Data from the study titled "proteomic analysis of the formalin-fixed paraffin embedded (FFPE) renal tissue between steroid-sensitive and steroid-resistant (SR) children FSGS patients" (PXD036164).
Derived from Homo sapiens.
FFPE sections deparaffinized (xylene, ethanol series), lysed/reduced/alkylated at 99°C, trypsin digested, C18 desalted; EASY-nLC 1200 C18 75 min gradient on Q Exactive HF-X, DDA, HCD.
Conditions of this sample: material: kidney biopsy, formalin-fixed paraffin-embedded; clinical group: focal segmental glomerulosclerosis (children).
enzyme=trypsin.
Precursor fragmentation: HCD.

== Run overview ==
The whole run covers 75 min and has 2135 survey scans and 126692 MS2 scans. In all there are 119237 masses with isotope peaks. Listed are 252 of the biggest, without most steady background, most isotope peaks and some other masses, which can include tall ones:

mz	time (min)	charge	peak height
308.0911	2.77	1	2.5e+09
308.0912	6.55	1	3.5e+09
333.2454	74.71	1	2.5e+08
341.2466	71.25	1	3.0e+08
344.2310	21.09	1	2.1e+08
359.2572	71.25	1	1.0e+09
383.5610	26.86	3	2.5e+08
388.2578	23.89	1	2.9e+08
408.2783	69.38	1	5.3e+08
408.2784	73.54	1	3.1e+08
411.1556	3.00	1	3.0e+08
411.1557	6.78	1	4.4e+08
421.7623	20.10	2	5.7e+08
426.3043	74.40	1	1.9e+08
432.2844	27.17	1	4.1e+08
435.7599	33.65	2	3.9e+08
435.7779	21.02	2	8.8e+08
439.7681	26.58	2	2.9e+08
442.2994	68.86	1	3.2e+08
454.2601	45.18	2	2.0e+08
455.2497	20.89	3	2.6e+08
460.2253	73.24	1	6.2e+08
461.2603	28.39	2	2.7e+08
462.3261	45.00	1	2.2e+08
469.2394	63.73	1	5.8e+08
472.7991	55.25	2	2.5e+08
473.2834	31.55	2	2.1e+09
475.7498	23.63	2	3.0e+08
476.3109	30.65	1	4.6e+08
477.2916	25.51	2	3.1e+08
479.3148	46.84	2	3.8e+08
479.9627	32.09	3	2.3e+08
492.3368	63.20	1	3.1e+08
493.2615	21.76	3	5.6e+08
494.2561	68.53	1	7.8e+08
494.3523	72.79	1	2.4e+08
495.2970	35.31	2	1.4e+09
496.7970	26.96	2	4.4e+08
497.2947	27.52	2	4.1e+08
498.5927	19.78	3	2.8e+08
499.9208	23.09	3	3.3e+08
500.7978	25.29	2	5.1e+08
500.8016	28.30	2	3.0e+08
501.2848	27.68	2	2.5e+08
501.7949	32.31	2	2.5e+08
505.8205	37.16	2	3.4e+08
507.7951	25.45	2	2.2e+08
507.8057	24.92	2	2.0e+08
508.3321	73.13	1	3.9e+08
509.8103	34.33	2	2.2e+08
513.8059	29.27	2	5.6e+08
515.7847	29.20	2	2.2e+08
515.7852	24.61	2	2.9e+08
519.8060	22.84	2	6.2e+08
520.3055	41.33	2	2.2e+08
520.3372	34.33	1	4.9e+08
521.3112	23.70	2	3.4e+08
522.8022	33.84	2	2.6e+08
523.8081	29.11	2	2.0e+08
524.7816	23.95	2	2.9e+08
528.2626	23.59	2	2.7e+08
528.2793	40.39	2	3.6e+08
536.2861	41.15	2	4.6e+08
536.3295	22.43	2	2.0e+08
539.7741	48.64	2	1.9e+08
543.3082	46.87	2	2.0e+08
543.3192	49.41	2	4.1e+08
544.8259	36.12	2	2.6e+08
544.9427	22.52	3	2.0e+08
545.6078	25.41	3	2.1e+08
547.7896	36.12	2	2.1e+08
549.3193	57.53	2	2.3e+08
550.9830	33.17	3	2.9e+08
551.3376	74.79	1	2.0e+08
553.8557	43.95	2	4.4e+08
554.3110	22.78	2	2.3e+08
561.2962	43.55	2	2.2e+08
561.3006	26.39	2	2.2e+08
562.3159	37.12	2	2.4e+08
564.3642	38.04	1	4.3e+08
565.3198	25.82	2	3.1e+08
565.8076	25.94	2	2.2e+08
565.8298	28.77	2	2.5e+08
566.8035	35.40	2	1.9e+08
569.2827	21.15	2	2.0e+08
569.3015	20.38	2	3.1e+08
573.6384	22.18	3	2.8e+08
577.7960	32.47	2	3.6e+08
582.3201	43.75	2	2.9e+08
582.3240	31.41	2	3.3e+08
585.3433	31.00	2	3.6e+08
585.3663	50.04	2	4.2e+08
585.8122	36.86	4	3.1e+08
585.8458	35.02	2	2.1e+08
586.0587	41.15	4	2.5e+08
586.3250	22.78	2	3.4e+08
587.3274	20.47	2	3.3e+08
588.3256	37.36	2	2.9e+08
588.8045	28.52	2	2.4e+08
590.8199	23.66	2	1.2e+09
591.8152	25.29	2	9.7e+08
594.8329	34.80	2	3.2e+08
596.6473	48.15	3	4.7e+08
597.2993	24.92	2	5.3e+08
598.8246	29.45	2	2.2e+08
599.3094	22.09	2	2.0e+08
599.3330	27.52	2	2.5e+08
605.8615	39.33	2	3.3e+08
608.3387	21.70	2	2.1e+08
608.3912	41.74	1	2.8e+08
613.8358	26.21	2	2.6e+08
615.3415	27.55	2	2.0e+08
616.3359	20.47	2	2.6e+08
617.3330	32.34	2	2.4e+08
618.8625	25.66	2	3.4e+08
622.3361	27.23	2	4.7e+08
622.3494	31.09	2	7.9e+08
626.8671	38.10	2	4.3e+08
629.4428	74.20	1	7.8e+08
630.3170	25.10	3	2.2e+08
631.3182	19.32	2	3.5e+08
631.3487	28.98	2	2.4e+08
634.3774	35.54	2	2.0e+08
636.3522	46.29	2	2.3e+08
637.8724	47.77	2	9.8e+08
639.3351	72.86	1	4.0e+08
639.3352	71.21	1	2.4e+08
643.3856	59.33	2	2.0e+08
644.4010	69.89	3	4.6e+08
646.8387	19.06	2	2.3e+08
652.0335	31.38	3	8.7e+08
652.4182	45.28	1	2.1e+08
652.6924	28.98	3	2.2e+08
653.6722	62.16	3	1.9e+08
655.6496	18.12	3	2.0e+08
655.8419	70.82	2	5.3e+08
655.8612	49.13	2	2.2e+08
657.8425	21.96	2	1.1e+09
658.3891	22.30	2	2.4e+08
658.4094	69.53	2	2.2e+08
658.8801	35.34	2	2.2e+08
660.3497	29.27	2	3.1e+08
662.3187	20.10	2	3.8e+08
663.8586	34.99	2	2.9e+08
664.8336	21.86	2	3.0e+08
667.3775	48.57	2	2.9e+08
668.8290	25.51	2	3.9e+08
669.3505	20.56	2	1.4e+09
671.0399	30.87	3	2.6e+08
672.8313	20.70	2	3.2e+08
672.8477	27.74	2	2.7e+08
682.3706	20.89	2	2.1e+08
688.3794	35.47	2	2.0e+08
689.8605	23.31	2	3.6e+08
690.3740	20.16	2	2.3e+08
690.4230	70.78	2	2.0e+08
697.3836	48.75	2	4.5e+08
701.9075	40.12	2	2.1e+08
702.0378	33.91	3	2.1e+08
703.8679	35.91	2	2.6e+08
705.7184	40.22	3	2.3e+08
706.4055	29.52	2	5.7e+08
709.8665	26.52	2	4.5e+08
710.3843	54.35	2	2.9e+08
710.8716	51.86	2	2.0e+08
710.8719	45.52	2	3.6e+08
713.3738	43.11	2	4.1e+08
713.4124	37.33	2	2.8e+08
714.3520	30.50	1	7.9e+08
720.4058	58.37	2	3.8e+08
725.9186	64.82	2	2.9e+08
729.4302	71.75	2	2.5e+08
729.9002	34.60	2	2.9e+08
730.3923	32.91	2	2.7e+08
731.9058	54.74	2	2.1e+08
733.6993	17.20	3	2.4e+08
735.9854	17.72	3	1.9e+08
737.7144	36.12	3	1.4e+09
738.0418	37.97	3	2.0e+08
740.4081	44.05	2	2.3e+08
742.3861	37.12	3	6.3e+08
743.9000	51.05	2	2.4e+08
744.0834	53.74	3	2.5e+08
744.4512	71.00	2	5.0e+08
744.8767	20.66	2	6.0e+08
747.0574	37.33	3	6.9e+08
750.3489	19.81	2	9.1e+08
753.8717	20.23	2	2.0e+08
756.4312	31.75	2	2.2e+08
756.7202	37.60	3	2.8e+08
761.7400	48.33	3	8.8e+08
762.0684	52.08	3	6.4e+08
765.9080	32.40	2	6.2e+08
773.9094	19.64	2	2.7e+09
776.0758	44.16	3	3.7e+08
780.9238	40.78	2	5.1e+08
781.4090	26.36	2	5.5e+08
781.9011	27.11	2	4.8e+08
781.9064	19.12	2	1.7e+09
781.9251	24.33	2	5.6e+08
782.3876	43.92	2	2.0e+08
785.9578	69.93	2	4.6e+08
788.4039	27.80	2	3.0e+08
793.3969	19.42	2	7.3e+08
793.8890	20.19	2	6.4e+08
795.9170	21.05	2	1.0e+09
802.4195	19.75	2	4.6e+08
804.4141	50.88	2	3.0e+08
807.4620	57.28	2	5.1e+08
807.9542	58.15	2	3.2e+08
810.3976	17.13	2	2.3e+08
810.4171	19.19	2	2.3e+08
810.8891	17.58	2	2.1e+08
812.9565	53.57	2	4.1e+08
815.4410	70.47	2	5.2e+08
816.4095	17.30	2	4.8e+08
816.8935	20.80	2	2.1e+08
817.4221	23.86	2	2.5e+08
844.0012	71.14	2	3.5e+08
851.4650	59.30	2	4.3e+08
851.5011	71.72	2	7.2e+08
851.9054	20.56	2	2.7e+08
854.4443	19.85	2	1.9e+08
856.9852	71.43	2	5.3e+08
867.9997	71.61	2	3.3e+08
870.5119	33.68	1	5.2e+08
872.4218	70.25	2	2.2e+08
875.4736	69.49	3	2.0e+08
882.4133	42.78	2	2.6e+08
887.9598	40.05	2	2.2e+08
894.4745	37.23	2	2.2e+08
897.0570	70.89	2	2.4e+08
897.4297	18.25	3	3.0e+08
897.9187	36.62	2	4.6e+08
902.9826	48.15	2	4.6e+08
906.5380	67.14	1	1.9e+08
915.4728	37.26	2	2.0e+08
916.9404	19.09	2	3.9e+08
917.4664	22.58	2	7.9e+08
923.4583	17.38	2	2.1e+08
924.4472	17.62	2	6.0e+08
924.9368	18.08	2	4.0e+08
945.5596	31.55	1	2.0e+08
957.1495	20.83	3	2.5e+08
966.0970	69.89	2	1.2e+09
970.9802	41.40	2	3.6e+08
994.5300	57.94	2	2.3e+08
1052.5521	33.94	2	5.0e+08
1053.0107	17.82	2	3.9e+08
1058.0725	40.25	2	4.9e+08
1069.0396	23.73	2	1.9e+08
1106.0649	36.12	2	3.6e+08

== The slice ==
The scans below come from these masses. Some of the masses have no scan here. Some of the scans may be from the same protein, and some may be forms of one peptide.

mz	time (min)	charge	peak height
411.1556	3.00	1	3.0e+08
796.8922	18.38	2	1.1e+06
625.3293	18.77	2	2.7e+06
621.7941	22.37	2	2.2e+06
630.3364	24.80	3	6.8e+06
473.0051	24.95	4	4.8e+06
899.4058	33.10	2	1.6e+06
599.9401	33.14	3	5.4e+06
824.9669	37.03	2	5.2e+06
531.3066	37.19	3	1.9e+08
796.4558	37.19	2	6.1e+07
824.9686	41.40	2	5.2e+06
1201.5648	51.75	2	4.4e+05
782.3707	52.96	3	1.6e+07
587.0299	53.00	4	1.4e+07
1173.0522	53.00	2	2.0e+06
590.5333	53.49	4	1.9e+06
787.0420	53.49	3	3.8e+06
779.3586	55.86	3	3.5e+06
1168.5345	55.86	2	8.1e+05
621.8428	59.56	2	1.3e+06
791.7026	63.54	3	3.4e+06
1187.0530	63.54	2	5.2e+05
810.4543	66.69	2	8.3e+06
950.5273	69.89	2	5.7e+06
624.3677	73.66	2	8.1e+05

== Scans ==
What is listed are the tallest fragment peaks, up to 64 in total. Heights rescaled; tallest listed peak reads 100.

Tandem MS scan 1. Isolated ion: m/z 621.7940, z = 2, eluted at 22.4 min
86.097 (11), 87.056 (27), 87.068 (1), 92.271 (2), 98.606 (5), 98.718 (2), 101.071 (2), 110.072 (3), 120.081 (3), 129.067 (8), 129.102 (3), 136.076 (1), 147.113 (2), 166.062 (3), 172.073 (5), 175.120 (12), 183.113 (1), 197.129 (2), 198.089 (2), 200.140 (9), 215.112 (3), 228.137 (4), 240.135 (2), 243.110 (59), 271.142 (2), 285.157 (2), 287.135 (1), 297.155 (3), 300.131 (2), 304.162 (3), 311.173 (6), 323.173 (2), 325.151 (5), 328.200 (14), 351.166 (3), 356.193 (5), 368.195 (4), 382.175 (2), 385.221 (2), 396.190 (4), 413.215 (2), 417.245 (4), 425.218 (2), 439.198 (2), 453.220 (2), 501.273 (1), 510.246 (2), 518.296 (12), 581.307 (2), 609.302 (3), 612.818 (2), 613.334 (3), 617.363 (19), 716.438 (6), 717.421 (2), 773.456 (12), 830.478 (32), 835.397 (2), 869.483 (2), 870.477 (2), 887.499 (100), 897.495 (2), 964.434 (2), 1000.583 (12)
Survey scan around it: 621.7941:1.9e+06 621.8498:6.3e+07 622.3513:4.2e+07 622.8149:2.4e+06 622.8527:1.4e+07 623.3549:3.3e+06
Ions assigned:
* 175.120 = y1 +R
* 835.397 = y6
* 964.434 = y7 +E
* 166.062 = b1 +(fo)-H
* 385.221 = y3-NH3
* 86.097 = imm(L/I)
* 101.071 = imm(Q)
* 110.072 = imm(H)
Putative peptide: (fo)-HLESWC(cam)VQR
Certainty: 35%
Source protein: NADH dehydrogenase [ubiquinone] 1 beta subcomplex subunit 9 (NDUFB9, Q9Y6M9), if the peptide is right

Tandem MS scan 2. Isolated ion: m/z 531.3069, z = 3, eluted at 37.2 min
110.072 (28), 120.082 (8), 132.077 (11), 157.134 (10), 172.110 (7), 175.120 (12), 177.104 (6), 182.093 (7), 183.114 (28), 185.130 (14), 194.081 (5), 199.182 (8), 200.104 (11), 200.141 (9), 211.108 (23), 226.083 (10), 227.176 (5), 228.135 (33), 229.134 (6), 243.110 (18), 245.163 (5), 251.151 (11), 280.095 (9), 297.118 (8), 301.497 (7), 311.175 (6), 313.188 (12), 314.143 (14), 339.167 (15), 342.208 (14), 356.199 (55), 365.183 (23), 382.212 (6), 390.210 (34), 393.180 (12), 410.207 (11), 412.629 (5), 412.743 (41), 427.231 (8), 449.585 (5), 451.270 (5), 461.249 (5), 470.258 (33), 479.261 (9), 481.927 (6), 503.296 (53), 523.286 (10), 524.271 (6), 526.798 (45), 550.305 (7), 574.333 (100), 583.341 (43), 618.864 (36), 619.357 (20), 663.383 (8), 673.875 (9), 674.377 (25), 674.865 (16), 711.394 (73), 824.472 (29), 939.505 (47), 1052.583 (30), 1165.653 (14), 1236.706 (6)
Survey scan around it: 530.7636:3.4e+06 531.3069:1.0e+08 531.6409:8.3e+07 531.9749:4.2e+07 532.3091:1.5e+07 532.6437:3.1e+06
Ions assigned:
* 175.120 = y1 +R
* 390.210 = y4 +GSA
* 503.296 = y5 +L
* 574.333 = y6 +A
* 711.394 = y7 +H
* 824.472 = y8 +L
* 412.743 = y8++
* 939.505 = y9 +D
* 470.258 = y9++
* 1052.583 = y10 +L
* 526.798 = y10++
* 583.341 = y11++ +L
* 1236.706 = y12 +A
* 618.864 = y12++
* 228.135 = b2 +LN
* 356.199 = b3 +Q
* 427.231 = b4 +A
* 673.875 = b13++
* 229.134 = y2-NH3
* 461.249 = y9-H2O++
* 674.377 = y13-NH3++
* 211.108 = b2-NH3
* 339.167 = b3-NH3
* 410.207 = b4-NH3
* 523.286 = b5-NH3
* 200.141 = a2
* 157.134 = int. AL-CO
* 172.110 = int. QA-CO
* 185.130 = int. AL
* 199.182 = int. LL-CO
* 200.104 = int. QA
* 227.176 = int. LL
* 243.110 = int. NQ
* 251.151 = int. LH
* 313.188 = int. QAL
* 479.261 = int. LDLH
* 110.072 = imm(H)
Putative peptide: LNQALLDLHALGSAR
Certainty: 99%
Source protein: Ferritin light chain (FTL, P02792)

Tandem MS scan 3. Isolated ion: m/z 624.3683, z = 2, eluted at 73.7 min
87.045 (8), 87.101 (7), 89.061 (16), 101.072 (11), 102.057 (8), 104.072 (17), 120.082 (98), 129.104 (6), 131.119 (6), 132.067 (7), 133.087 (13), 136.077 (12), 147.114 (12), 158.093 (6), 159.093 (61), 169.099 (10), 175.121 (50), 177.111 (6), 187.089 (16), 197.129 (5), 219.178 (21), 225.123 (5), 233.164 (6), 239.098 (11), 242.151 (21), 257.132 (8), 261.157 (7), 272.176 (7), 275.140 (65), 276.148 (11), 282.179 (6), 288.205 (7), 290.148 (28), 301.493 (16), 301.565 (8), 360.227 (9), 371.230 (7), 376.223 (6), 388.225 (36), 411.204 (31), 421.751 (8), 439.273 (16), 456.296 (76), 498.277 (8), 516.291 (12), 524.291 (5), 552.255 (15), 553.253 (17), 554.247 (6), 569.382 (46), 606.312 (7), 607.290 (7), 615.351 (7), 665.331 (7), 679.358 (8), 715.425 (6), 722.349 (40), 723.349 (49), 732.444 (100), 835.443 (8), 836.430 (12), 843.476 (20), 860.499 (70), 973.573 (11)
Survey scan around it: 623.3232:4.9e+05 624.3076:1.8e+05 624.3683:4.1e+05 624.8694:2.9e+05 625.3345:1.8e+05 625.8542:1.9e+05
Ions assigned:
* 175.121 = y1 +R
* 288.205 = y2 +I
* 456.296 = y4 +PA
* 569.382 = y5 +L
* 732.444 = y6 +Y
* 860.499 = y7 +Q
* 275.140 = b2 +(fo)-VF
* 388.225 = b3 +L
* 516.291 = b4 +Q
* 679.358 = b5 +Y
* 158.093 = y1-NH3
* 439.273 = y4-NH3
* 715.425 = y6-NH3
* 843.476 = y7-NH3
* 257.132 = b2-H2O
* 498.277 = b4-H2O
* 360.227 = a3
* 615.351 = precursor-H2O++
* 169.099 = int. PA
* 242.151 = int. LQ
* 101.072 = imm(Q)
* 120.082 = imm(F)
* 136.077 = imm(Y)
Putative peptide: (fo)-VFLQYLPAIR
Certainty: 90%
Source protein: Guanine nucleotide-binding protein subunit alpha-13 (GNA13, Q14344)

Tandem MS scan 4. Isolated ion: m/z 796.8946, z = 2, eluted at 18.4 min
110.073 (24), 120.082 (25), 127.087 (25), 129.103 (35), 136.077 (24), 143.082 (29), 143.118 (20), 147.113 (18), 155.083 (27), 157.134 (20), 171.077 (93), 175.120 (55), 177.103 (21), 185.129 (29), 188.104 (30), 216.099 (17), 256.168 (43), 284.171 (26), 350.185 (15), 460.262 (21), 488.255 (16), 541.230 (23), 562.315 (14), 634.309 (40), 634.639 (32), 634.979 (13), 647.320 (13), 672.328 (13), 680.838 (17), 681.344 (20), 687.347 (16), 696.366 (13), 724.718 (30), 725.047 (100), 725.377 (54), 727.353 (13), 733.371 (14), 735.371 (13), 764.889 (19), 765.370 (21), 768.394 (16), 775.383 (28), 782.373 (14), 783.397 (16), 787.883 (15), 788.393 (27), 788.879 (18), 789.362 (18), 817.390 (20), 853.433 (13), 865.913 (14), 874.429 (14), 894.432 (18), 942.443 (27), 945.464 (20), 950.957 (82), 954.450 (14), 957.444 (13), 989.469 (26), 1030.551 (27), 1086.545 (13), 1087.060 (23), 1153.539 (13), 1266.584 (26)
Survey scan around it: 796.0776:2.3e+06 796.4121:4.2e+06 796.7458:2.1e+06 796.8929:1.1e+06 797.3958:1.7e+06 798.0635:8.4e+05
Ions assigned:
* 175.120 = y1 +R
* 775.383 = y6
* 874.429 = y7 +V
* 989.469 = y8 +D
* 1266.584 = y11 +GGY
* 185.129 = b2 +AL
* 256.168 = b3 +A
* 157.134 = a2
* 787.883 = precursor-H2O++
* 788.393 = precursor-NH3++
* 136.077 = imm(Y)
Putative peptide: ALAAGGYDVEK(fo)NNSR
Certainty: 85%
Source protein: Histone H1.5 (H1-5, P16401)

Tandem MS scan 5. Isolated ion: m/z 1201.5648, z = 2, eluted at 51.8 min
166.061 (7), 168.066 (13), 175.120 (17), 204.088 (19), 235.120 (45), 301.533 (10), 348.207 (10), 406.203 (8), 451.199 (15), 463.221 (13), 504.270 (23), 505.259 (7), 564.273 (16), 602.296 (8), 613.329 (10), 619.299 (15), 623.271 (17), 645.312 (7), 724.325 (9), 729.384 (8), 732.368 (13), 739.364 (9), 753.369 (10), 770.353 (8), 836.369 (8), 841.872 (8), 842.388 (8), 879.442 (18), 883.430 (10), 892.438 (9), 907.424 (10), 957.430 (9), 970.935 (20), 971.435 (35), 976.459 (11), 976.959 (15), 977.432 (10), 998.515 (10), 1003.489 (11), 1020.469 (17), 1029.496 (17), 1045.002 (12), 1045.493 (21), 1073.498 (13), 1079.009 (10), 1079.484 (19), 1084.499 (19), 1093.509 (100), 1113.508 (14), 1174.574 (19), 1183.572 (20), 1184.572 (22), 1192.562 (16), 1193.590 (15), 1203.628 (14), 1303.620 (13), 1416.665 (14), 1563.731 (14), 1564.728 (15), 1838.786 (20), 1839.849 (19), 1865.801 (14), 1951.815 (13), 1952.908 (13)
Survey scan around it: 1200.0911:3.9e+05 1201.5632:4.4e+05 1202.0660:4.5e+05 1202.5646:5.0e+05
Ions assigned:
* 504.270 = y4
* 619.299 = y5 +D
* 732.368 = y6 +L
* 879.442 = y7 +F
* 1174.574 = y9 +TH(cam)
* 1303.620 = y10 +E
* 976.459 = y15++
* 1045.002 = y16++ +H
* 1093.509 = y17++ +P
* 451.199 = b4
* 564.273 = b5 +L
* 1084.499 = y17-H2O++
* 1192.562 = precursor-H2O++
* 976.959 = y15++ iso1
Putative peptide: TDPHLC(cam)DFLETH(cam)FLDEEVK
Certainty: 75%
Source protein: Ferritin light chain (FTL, P02792), if the peptide is right

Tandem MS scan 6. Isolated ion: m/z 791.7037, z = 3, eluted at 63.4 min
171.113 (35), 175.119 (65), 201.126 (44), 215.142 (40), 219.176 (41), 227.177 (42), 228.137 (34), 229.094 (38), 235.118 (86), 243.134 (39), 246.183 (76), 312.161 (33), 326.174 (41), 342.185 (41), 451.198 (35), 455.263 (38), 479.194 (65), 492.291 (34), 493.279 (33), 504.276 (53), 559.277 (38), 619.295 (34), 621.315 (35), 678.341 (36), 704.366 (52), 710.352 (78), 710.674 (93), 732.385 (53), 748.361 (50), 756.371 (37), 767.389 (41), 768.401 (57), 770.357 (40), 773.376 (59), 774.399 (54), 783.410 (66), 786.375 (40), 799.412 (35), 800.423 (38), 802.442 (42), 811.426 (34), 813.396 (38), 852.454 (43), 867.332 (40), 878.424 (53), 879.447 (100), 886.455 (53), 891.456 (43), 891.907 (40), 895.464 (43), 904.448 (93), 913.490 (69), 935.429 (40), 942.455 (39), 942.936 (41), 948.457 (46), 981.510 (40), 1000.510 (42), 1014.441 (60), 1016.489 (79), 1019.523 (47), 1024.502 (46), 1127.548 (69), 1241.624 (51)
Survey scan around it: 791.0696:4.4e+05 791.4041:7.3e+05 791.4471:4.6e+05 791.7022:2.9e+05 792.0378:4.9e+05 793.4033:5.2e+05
Ions assigned:
* 246.183 = y2 +VK
* 504.276 = y4 +EE
* 619.295 = y5 +D
* 732.385 = y6 +L
* 879.447 = y7 +F
* 1016.489 = y8 +H
* 559.277 = y9++ +T
* 479.194 = b4
* 867.332 = b7 +LC(cam)D
* 451.198 = a4
Putative peptide: (fo)-TDPHLC(cam)DFLETHFLDEEVK
Certainty: 85%
Source protein: Ferritin light chain (FTL, P02792)

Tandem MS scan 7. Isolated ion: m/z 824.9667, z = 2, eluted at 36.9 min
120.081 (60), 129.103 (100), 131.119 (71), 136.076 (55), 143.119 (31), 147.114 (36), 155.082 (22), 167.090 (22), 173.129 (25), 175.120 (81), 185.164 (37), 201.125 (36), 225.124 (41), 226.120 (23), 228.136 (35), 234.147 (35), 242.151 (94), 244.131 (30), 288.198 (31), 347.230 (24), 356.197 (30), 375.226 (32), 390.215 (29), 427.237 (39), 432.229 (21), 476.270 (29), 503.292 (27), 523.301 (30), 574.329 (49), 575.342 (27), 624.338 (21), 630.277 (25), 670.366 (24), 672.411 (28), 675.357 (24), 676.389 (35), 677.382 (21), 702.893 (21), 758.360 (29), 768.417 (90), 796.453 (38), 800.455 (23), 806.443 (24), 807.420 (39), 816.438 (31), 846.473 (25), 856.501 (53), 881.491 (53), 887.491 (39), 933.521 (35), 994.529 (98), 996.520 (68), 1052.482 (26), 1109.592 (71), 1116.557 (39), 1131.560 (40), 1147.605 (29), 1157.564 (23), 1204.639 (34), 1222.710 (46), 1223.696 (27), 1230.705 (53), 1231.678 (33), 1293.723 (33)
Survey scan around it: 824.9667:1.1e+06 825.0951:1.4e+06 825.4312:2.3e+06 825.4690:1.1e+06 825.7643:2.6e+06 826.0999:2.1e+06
Against scan 2, the neutral mass is about 57.02 Da heavier. Shared peaks include that scan's b2, b3, b4, y1, y4, y5 and y6. Moved by the same mass: that scan's y8 to 881.491, y9 to 996.520, y10 to 1109.592, y12 to 1293.723.
Ions assigned:
* 175.120 = y1 +R
* 390.215 = y4 +GSA
* 503.292 = y5 +L
* 574.329 = y6 +A
* 881.491 = y8 +LH(cam)
* 996.520 = y9 +D
* 1109.592 = y10 +L
* 1222.710 = y11 +L
* 1293.723 = y12 +A
* 228.136 = b2 +LN
* 356.197 = b3 +Q
* 427.237 = b4 +A
* 768.417 = b7 +LLD
* 702.893 = y13-NH3++
* 816.438 = precursor-NH3++
* 242.151 = int. ALG
Putative peptide: LNQALLDLH(cam)ALGSAR
Certainty: 75%
Source protein: Ferritin light chain (FTL, P02792), if the peptide is right

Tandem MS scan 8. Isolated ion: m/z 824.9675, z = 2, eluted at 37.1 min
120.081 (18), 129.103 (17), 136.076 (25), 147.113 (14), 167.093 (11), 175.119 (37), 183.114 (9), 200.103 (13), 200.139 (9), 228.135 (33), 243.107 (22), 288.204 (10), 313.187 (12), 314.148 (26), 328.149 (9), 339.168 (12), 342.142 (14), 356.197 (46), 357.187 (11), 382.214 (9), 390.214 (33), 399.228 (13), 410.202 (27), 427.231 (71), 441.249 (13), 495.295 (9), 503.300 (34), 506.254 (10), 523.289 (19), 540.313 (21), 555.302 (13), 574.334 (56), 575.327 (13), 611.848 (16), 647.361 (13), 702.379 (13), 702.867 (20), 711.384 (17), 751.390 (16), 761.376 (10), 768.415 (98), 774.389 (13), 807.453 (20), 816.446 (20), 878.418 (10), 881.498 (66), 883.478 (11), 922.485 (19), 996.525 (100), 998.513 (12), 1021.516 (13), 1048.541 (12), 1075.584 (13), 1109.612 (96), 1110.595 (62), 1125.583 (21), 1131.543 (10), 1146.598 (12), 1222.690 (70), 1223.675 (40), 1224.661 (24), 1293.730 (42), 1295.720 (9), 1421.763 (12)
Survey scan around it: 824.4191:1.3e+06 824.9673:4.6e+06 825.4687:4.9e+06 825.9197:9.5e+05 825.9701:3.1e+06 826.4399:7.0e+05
Compared with scan 2, the neutral mass is about 57.02 Da heavier. Shared peaks include that scan's b2, b3, b4, y1, y4, y5 and y6. Shifted by that mass, divided by the ion's charge: that scan's b13++ to 702.379, y8++ to 441.249, y9 to 996.525, y10 to 1109.612, y10++ to 555.302.
Ions assigned:
* 175.119 = y1 +R
* 390.214 = y4 +GSA
* 503.300 = y5 +L
* 574.334 = y6 +A
* 441.249 = y8++ +LH(cam)
* 996.525 = y9 +D
* 1109.612 = y10 +L
* 555.302 = y10++
* 1222.690 = y11 +L
* 611.848 = y11++
* 1293.730 = y12 +A
* 647.361 = y12++
* 1421.763 = y13 +Q
* 711.384 = y13++
* 228.135 = b2 +LN
* 356.197 = b3 +Q
* 427.231 = b4 +A
* 540.313 = b5 +L
* 768.415 = b7 +LD
* 881.498 = b8 +L
* 1075.584 = b9 +H(cam)
* 702.379 = b13++
* 339.168 = b3-NH3
* 410.202 = b4-NH3
* 523.289 = b5-NH3
* 751.390 = b7-NH3
* 200.139 = a2
* 816.446 = precursor-NH3++
* 200.103 = int. QA
* 243.107 = int. NQ
* 313.187 = int. QAL
* 314.148 = int. NQA
Putative peptide: LNQALLDLH(cam)ALGSAR
Certainty: 75%
Source protein: Ferritin light chain (FTL, P02792), if the peptide is right

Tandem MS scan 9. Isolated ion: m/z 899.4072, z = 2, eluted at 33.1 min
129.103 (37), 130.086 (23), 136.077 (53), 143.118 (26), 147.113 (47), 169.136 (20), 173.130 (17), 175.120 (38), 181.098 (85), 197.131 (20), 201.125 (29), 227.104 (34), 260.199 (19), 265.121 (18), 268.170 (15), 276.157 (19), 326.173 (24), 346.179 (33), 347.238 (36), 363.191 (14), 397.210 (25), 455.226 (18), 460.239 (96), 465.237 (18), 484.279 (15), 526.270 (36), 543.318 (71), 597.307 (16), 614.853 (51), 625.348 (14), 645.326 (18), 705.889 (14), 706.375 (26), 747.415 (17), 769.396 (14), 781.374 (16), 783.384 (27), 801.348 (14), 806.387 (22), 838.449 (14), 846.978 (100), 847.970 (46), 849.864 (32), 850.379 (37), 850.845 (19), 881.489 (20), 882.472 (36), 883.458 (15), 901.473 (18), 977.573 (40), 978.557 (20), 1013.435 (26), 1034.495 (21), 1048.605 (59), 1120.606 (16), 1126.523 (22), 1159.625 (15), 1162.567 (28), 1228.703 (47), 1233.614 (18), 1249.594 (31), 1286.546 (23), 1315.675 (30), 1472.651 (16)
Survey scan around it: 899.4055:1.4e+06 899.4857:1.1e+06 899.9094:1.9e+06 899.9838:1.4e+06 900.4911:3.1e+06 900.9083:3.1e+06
Ions assigned:
* 147.113 = y1 +K
* 276.157 = y2 +E
* 363.191 = y3 +S
* 460.239 = y4 +P
* 597.307 = y5 +H
* 783.384 = y6 +W
* 1013.435 = y8 +DD
* 1126.523 = y9 +L
* 1286.546 = y10 +C(cam)
* 1472.651 = y11 +W
* 801.348 = y12++ +E
* 849.864 = y13++ +P
* 197.131 = b2 +VP
* 326.173 = b3 +E
* 129.103 = y1-H2O
* 130.086 = y1-NH3
* 169.136 = a2
Putative peptide: VPEWC(cam)LDDWHPSEK
Certainty: 99%
Source protein: NADH dehydrogenase [ubiquinone] 1 beta subcomplex subunit 9 (NDUFB9, Q9Y6M9)

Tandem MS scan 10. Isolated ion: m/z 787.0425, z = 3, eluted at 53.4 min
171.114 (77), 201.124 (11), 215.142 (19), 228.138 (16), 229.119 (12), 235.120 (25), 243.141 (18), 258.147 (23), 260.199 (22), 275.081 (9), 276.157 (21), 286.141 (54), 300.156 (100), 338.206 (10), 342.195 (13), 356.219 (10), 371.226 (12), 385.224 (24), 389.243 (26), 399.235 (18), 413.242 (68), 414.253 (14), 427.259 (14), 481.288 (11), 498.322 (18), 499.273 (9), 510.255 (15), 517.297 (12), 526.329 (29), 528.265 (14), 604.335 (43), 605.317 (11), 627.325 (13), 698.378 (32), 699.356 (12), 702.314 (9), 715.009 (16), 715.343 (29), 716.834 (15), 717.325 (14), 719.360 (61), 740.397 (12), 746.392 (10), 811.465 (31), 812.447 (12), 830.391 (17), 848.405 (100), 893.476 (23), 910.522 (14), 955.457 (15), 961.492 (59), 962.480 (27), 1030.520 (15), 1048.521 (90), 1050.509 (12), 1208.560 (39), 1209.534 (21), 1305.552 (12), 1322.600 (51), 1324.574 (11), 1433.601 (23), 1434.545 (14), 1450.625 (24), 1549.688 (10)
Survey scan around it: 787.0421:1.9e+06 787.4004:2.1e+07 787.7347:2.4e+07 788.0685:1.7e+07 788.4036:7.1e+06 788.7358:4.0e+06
Ions assigned:
* 260.199 = y2 +VK(me)
* 389.243 = y3 +E
* 746.392 = y6 +LDE
* 893.476 = y7 +F
* 1030.520 = y8 +H
* 371.226 = y3-H2O
* 286.141 = a3
Putative peptide: TDPHLC(cam)DFLETHFLDEEVK(me)
Certainty: 30%
Alternative assignments: TDPHLC(cam)DFLETHFLDEE(me)VK 10%
These differ only in where the modification sits.
Source protein: Ferritin light chain (FTL, P02792), if the peptide is right

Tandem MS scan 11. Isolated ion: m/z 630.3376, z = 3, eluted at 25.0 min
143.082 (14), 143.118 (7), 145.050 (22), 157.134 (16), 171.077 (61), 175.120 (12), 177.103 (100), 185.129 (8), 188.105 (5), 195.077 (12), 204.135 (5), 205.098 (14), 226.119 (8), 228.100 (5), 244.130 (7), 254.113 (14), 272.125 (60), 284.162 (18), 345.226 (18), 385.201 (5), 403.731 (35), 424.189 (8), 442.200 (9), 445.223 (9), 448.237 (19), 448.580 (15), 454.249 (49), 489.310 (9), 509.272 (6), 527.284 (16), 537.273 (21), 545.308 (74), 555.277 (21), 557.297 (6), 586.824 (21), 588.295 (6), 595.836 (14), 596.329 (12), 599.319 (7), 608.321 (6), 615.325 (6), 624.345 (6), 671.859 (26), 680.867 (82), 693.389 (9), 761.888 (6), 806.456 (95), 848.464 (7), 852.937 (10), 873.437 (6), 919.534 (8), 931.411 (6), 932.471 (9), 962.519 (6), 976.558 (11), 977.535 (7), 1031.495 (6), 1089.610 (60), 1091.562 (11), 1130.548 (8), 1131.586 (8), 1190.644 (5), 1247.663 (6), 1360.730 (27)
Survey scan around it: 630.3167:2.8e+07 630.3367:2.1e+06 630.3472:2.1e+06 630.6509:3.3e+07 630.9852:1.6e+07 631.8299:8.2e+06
Ions assigned: none
Putative peptide: unknown

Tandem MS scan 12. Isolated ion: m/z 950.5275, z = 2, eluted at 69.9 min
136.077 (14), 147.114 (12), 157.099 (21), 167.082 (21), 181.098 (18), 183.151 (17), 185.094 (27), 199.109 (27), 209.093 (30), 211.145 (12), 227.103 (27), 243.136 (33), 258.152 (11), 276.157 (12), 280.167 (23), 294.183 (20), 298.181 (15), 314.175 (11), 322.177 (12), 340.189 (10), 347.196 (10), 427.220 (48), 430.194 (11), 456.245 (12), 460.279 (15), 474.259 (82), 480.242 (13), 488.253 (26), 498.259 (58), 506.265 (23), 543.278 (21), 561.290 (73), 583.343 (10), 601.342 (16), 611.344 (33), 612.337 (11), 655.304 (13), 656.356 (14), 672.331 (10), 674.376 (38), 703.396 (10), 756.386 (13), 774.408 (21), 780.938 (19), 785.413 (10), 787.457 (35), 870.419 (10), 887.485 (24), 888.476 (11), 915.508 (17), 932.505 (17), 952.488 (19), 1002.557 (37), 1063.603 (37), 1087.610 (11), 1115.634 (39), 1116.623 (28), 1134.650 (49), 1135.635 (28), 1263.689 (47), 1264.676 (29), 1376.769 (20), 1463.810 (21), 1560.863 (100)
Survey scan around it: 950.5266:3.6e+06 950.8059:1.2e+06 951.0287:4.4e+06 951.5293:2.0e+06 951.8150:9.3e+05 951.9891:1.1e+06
Ions assigned: none
Putative peptide: unknown

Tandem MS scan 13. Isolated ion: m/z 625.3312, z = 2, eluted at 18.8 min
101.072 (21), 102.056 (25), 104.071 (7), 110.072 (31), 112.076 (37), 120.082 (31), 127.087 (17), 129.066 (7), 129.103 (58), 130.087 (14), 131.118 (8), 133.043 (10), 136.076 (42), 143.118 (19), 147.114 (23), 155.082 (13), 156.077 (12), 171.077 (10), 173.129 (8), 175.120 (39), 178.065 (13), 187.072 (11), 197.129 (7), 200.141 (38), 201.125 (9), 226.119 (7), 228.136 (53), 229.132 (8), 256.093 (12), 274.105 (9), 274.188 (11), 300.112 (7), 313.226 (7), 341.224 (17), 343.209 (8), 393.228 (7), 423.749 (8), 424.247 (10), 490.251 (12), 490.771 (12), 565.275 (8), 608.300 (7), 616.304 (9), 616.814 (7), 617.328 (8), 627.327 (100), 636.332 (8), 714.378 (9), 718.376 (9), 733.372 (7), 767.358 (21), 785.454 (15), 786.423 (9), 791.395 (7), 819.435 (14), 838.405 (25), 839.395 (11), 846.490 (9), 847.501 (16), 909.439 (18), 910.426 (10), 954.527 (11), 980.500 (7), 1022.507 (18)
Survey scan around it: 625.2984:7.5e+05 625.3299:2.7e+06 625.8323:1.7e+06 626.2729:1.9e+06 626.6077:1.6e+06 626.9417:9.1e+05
Ions assigned:
* 147.114 = y1 +K
* 490.251 = y4 +DVE
* 767.358 = y7 +GGY
* 838.405 = y8 +A
* 909.439 = y9 +A
* 1022.507 = y10 +L
* 228.136 = b2 +K(fo)A
* 341.224 = b3 +L
* 130.087 = y1-NH3
* 129.103 = a1
* 200.141 = a2
* 313.226 = a3
* 616.814 = precursor-NH3++
* 102.056 = imm(E)
* 136.076 = imm(Y)
Putative peptide: K(fo)ALAAGGYDVEK
Certainty: 90%
Source protein: Histone H1.5 (H1-5, P16401)

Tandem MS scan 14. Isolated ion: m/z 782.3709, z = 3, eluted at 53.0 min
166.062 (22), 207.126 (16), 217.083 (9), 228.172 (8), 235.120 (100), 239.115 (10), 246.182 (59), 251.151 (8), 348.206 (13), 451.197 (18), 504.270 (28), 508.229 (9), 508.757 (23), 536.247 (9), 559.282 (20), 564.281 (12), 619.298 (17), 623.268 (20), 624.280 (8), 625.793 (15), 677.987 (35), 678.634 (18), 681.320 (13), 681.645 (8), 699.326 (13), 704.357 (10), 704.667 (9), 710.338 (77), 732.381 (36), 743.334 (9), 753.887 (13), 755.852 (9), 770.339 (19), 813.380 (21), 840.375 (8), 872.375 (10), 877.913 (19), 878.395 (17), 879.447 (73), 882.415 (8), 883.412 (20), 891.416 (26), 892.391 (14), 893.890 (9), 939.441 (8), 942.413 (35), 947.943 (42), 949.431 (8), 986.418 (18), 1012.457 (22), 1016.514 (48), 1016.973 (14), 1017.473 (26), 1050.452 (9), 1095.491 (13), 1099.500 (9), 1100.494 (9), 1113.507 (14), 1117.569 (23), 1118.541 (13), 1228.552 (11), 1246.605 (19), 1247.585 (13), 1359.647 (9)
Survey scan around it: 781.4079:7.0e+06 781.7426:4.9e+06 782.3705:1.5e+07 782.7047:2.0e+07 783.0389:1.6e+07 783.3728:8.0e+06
Relative to scan 6, the neutral mass is about 28.00 Da lighter. The peaks in common include scan 6's y2, y4, y5, y6, y7 and y9++. Moved by the same mass: scan 6's b4 to 451.197.
Ions assigned:
* 246.182 = y2 +VK
* 504.270 = y4 +EE
* 619.298 = y5 +D
* 732.381 = y6 +L
* 879.447 = y7 +F
* 1016.514 = y8 +H
* 508.757 = y8++
* 1117.569 = y9 +T
* 559.282 = y9++
* 1246.605 = y10 +E
* 753.887 = y12++ +FL
* 891.416 = y14++ +C(cam)D
* 947.943 = y15++ +L
* 217.083 = b2 +TD
* 451.197 = b4 +PH
* 564.281 = b5 +L
* 986.418 = b8 +C(cam)DF
* 1099.500 = b9 +L
* 1228.552 = b10 +E
* 1050.452 = b17++
* 228.172 = y2-H2O
* 882.415 = y14-H2O++
* 939.441 = y15-NH3++
* 1113.507 = y18-H2O++
* 207.126 = int. PH-CO
* 235.120 = int. PH
* 239.115 = int. TH
* 251.151 = int. HL
* 348.206 = int. PHL
* 623.268 = int. PHLC(cam)D
* 770.339 = int. PHLC(cam)DF
* 1100.494 = b9 iso1
Putative peptide: TDPHLC(cam)DFLETHFLDEEVK
Certainty: 99%
Source protein: Ferritin light chain (FTL, P02792)

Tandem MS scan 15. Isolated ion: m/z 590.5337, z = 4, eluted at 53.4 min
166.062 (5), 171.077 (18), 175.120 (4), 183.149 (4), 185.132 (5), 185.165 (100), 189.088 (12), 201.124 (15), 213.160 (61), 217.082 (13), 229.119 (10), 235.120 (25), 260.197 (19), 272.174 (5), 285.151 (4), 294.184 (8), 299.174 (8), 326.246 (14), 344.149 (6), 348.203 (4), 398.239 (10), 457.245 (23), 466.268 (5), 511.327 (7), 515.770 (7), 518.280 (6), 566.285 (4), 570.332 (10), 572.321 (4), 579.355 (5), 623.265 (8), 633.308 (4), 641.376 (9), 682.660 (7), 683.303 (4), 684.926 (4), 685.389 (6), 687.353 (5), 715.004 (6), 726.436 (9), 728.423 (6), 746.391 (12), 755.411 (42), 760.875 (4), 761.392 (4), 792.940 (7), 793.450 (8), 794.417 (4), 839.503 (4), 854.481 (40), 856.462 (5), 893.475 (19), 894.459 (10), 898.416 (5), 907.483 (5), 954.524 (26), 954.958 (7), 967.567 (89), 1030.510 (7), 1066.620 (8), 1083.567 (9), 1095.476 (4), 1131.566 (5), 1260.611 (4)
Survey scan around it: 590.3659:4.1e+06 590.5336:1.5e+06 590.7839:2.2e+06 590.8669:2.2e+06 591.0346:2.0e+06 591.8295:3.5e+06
Compared with scan 14, this peptide measures about 14.01 Da heavier. Recurring here: scan 14's b2. Moved by the same mass: that scan's y2 to 260.197, y4 to 518.280, y5 to 633.308, y6 to 746.391, y7 to 893.475.
Ions assigned:
* 260.197 = y2 +VK(me)
* 518.280 = y4 +EE
* 633.308 = y5 +D
* 746.391 = y6 +L
* 893.475 = y7 +F
* 1030.510 = y8 +H
* 515.770 = y8++
* 1131.566 = y9 +T
* 566.285 = y9++
* 1260.611 = y10 +E
* 687.353 = y11++ +L
* 760.875 = y12++ +F
* 898.416 = y14++ +C(cam)D
* 954.958 = y15++ +L
* 682.660 = y16+++ +H
* 715.004 = y17+++ +P
* 217.082 = b2 +TD
* 189.088 = a2
Putative peptide: TDPHLC(cam)DFLETHFLDEEVK(me)
Certainty: 60%
Alternative assignments: TDPHLC(cam)DFLETHFLDE(me)EVK 10%; TDPHLC(cam)DFLETHFLDEE(me)VK 10%
These differ only in where the modification sits.
Source protein: Ferritin light chain (FTL, P02792)

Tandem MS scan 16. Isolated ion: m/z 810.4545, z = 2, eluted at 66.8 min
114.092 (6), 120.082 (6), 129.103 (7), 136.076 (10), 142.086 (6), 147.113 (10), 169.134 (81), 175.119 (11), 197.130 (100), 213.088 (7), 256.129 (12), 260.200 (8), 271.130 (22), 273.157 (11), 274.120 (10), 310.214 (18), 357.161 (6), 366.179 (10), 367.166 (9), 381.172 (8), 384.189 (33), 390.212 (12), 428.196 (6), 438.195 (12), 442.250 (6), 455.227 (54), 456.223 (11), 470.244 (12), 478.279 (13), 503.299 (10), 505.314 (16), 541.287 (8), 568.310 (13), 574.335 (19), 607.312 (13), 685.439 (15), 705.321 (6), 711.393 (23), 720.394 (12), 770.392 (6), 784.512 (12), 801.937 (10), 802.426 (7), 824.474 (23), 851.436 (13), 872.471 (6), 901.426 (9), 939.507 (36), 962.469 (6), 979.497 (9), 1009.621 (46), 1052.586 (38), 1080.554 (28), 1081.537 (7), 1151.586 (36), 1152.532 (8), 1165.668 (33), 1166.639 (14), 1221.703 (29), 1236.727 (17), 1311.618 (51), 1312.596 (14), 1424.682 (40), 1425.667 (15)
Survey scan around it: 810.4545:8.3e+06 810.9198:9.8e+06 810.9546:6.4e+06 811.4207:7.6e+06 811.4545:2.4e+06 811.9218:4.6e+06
Relative to scan 2, the neutral mass is about 28.00 Da heavier. Shared peaks include that scan's y4, y5, y6, y7, y8, y9, y10 and y12. Moved by the same mass: scan 2's b2 to 256.129, b3 to 384.189, b4 to 455.227.
Ions assigned:
* 175.119 = y1 +R
* 390.212 = y4 +GSA
* 503.299 = y5 +L
* 574.335 = y6 +A
* 711.393 = y7 +H
* 824.474 = y8 +L
* 939.507 = y9 +D
* 1052.586 = y10 +L
* 1165.668 = y11 +L
* 1236.727 = y12 +A
* 142.086 = b1 +(fo)-L
* 256.129 = b2 +N
* 384.189 = b3 +Q
* 455.227 = b4 +A
* 568.310 = b5 +L
* 366.179 = b3-H2O
* 367.166 = b3-NH3
* 438.195 = b4-NH3
* 114.092 = a1
* 801.937 = precursor-NH3++
Putative peptide: (fo)-LNQALLDLHALGSAR
Certainty: 80%
Source protein: Ferritin light chain (FTL, P02792), if the peptide is right

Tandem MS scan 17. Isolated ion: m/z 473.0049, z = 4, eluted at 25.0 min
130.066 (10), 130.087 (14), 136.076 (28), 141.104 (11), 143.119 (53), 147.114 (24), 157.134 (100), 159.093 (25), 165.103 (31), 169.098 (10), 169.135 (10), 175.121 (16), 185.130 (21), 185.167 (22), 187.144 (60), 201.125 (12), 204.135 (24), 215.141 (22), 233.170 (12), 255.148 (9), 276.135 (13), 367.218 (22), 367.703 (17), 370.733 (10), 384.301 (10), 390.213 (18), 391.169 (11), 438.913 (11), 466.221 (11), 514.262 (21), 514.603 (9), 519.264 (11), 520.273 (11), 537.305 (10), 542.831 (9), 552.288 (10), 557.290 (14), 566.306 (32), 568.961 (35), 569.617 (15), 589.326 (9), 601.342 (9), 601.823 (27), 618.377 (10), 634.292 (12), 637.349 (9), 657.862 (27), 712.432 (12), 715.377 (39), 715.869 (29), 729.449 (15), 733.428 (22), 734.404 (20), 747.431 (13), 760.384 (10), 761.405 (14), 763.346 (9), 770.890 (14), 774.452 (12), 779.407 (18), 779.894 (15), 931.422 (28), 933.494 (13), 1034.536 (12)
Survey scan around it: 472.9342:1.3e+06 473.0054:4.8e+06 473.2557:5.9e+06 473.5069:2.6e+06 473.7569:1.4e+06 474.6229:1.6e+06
Ions assigned:
* 147.114 = y1 +K
* 204.135 = y2 +G
* 390.213 = y3 +W
* 519.264 = y4 +E
* 634.292 = y5 +D
* 931.422 = y8 +PAE
* 466.221 = y8++
* 657.862 = y11++ +IKK(me)
* 438.913 = y11+++
* 715.377 = y12++ +D
* 779.407 = y13++ +Q
* 568.961 = y14+++ +F
* 185.130 = b2 +AL
* 130.087 = y1-NH3
* 770.890 = y13-NH3++
* 157.134 = a2
* 384.301 = int. IKK(me)
* 159.093 = imm(W)
Putative peptide: ALFQDIKK(me)PAEDEWGK
Certainty: 45%
Alternative assignments: ALFQDIK(me)KPAEDEWGK 40%
These differ only in where the modification sits.
Source protein: Ferritin light chain (FTL, P02792)

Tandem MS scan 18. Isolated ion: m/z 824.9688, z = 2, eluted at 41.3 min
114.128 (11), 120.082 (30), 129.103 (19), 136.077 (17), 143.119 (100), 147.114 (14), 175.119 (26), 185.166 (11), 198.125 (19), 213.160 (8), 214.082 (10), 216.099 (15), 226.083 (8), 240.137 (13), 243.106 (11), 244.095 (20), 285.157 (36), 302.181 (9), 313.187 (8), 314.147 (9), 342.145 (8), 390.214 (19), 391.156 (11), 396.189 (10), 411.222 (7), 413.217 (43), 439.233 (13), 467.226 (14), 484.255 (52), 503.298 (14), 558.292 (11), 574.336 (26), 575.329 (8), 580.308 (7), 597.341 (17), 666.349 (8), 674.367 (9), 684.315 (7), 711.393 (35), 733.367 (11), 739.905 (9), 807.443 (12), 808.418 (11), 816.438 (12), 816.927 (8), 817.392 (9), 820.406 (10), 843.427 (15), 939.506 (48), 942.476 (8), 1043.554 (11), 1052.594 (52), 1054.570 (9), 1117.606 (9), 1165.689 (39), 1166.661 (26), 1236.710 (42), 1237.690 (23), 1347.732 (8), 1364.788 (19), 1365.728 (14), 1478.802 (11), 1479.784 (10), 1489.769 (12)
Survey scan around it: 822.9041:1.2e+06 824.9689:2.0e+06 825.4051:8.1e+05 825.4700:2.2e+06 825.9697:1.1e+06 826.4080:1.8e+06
Compared with scan 2, the neutral mass is about 57.02 Da heavier. The peaks in common include scan 2's y1, y4, y5, y6, y7, y9, y10 and y12. Moved by the same mass: that scan's b2 to 285.157, b3 to 413.217, b4 to 484.255.
Ions assigned:
* 175.119 = y1 +R
* 390.214 = y4 +GSA
* 503.298 = y5 +L
* 574.336 = y6 +A
* 711.393 = y7 +H
* 939.506 = y9 +DL
* 1052.594 = y10 +L
* 1165.689 = y11 +L
* 1236.710 = y12 +A
* 1364.788 = y13 +Q
* 1478.802 = y14 +N
* 739.905 = y14++
* 285.157 = b2 +(cam)-LN
* 413.217 = b3 +Q
* 484.255 = b4 +A
* 597.341 = b5 +L
* 1347.732 = y13-NH3
* 674.367 = y13-NH3++
* 396.189 = b3-NH3
* 467.226 = b4-NH3
* 580.308 = b5-NH3
* 807.443 = b7-H2O
* 808.418 = b7-NH3
* 143.119 = a1
* 816.438 = precursor-NH3++
* 216.099 = int. GSA
* 313.187 = int. QAL
* 314.147 = int. NQA
Putative peptide: (cam)-LNQALLDLHALGSAR
Certainty: 80%
Source protein: Ferritin light chain (FTL, P02792), if the peptide is right

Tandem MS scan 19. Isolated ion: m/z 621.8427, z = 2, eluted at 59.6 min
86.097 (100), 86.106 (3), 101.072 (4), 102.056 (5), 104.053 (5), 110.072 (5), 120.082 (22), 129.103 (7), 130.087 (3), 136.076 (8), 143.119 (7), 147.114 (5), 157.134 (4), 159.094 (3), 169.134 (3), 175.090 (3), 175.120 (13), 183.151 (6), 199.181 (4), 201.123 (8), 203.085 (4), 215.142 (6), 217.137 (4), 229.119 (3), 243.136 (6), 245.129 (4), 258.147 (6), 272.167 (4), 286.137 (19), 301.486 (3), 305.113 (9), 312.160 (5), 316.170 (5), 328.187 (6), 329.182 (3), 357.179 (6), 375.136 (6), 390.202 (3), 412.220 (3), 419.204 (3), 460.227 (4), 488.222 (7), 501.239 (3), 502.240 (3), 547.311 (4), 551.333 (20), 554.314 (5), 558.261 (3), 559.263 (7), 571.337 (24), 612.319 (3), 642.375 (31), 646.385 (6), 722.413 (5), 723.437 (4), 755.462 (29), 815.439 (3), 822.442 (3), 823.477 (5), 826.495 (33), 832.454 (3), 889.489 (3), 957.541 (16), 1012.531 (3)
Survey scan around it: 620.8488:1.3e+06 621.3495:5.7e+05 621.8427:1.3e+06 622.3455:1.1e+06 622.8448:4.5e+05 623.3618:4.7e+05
Ions assigned:
* 175.120 = y1 +R
* 571.337 = y4 +PWI
* 642.375 = y5 +A
* 755.462 = y6 +I
* 826.495 = y7 +A
* 957.541 = y8 +M
* 286.137 = b3 +GDI
* 488.222 = b5 +MA
* 554.314 = y4-NH3
* 258.147 = a3
* 460.227 = a5
* 175.090 = int. MA-CO
* 201.123 = int. DI-CO
* 203.085 = int. MA
* 229.119 = int. DI
* 316.170 = int. IMA
* 86.097 = imm(L/I)
* 104.053 = imm(M)
* 159.094 = imm(W)
Putative peptide: GDIMAIAPWIR
Certainty: 99%
Source protein: Solute carrier family 23 member 1 (SLC23A1, Q9UHI7)

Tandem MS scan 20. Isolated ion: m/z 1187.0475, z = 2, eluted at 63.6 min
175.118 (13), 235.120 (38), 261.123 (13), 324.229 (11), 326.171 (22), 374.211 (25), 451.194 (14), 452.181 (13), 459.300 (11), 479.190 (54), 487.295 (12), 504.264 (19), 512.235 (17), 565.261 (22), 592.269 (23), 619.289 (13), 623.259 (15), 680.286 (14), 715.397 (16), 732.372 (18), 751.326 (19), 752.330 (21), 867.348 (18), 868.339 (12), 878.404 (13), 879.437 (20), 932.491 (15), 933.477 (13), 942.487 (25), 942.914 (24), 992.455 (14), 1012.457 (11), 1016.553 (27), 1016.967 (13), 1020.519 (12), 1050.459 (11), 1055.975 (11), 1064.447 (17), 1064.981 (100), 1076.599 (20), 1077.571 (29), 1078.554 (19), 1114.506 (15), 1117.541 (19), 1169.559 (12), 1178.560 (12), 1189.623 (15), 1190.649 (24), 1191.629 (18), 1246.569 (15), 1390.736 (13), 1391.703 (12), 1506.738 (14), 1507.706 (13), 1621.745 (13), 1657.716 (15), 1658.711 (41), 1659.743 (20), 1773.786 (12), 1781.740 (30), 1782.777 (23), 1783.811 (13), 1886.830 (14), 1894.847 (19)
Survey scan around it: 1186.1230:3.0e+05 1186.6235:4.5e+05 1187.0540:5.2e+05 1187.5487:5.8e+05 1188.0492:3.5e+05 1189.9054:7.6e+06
The same neutral mass as scan 6, in a different charge state and at about the same time. The peaks in common include that scan's b4, y4, y5, y6 and y7.
Ions assigned:
* 504.264 = y4
* 619.289 = y5 +D
* 732.372 = y6 +L
* 879.437 = y7 +F
* 1117.541 = y9 +TH
* 1506.738 = y12 +FLE
* 479.190 = b4
* 592.269 = b5 +L
* 1064.447 = b17++
Putative peptide: (fo)-TDPHLC(cam)DFLETHFLDEEVK
Certainty: 85%
Source protein: Ferritin light chain (FTL, P02792)

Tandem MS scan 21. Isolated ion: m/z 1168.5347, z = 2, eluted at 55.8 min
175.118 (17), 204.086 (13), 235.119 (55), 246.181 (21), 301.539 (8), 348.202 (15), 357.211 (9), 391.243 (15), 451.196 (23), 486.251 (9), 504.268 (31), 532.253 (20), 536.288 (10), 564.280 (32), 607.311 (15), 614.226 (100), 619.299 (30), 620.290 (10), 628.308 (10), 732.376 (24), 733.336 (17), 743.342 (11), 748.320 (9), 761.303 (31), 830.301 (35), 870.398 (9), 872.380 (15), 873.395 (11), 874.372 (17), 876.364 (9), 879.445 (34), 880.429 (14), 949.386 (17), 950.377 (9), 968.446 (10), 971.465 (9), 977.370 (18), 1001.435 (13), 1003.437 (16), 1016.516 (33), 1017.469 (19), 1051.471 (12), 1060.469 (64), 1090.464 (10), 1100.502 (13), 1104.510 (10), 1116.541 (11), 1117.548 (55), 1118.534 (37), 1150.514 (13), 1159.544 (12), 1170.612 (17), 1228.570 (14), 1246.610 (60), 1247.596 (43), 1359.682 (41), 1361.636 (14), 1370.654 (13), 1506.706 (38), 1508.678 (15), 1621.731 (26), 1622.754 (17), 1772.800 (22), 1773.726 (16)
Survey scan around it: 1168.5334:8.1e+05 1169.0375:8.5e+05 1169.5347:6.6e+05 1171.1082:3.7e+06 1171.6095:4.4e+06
Compared with scan 14, this peptide measures about 9.04 Da lighter. Shared peaks include that scan's y2, y4, y5, y6, y7, y8, y9 and y10. Moved by the same mass: that scan's b8 to 977.370, b9 to 1090.464.
Ions assigned:
* 246.181 = y2 +VK
* 504.268 = y4 +EE
* 619.299 = y5 +D
* 732.376 = y6 +L
* 879.445 = y7 +F
* 1016.516 = y8 +H
* 1117.548 = y9 +T
* 1246.610 = y10 +E
* 1359.682 = y11 +L
* 1772.800 = y14 +C(triox)DF
* 1060.469 = y17++ +PHL
* 451.196 = b4
* 564.280 = b5 +L
* 830.301 = b7 +C(triox)D
* 977.370 = b8 +F
* 1090.464 = b9 +L
* 357.211 = y3-H2O
* 486.251 = y4-H2O
* 1228.570 = y10-H2O
* 1003.437 = y16-NH3++
* 1051.471 = y17-H2O++
* 536.288 = a5
* 235.119 = int. PH
* 348.202 = int. PHL
* 614.226 = int. PHLC(triox)D
Putative peptide: TDPHLC(triox)DFLETHFLDEEVK
Certainty: 90%
Source protein: Ferritin light chain (FTL, P02792)

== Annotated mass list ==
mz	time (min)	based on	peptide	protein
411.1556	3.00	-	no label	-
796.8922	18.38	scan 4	ALAAGGYDVEK(fo)NNSR	H1-5
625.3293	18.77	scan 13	K(fo)ALAAGGYDVEK	H1-5
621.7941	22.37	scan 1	(fo)-HLESWC(cam)VQR (only a guess)	NDUFB9, if the peptide is right
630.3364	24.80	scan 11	no label	-
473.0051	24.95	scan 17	ALFQDIKK(me)PAEDEWGK (site uncertain)	FTL
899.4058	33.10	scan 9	VPEWC(cam)LDDWHPSEK	NDUFB9
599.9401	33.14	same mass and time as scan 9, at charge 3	VPEWC(cam)LDDWHPSEK	NDUFB9
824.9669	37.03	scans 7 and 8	LNQALLDLH(cam)ALGSAR (uncertain)	FTL, if the peptide is right
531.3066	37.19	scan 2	LNQALLDLHALGSAR	FTL
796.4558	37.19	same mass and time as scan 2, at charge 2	LNQALLDLHALGSAR	FTL
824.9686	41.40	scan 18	(cam)-LNQALLDLHALGSAR (uncertain)	FTL, if the peptide is right
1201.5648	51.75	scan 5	TDPHLC(cam)DFLETH(cam)FLDEEVK (uncertain)	FTL, if the peptide is right
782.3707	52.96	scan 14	TDPHLC(cam)DFLETHFLDEEVK	FTL
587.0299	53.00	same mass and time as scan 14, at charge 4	TDPHLC(cam)DFLETHFLDEEVK	FTL
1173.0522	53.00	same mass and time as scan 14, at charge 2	TDPHLC(cam)DFLETHFLDEEVK	FTL
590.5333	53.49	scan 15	TDPHLC(cam)DFLETHFLDEEVK(me) (site uncertain)	FTL
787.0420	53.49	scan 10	TDPHLC(cam)DFLETHFLDEEVK(me) (only a guess)	FTL, if the peptide is right
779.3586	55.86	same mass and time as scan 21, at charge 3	TDPHLC(triox)DFLETHFLDEEVK	FTL
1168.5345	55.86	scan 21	TDPHLC(triox)DFLETHFLDEEVK	FTL
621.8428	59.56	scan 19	GDIMAIAPWIR	SLC23A1
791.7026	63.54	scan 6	(fo)-TDPHLC(cam)DFLETHFLDEEVK	FTL
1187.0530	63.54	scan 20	(fo)-TDPHLC(cam)DFLETHFLDEEVK	FTL
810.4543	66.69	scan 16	(fo)-LNQALLDLHALGSAR (uncertain)	FTL, if the peptide is right
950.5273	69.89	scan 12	no label	-
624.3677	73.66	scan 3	(fo)-VFLQYLPAIR	GNA13

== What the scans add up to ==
- Scans 2, 6, 14, 15, 17, 20 and 21: 3 peptides of Ferritin light chain (FTL, P02792). These scans cover residues 77-92 and 107-140 of its 175 residues. Scans 5, 7, 8, 10, 16 and 18 may belong here too.
- Scans 4 and 13: 2 peptides of Histone H1.5 (H1-5, P16401). These scans cover residues 67-82 of its 226 residues.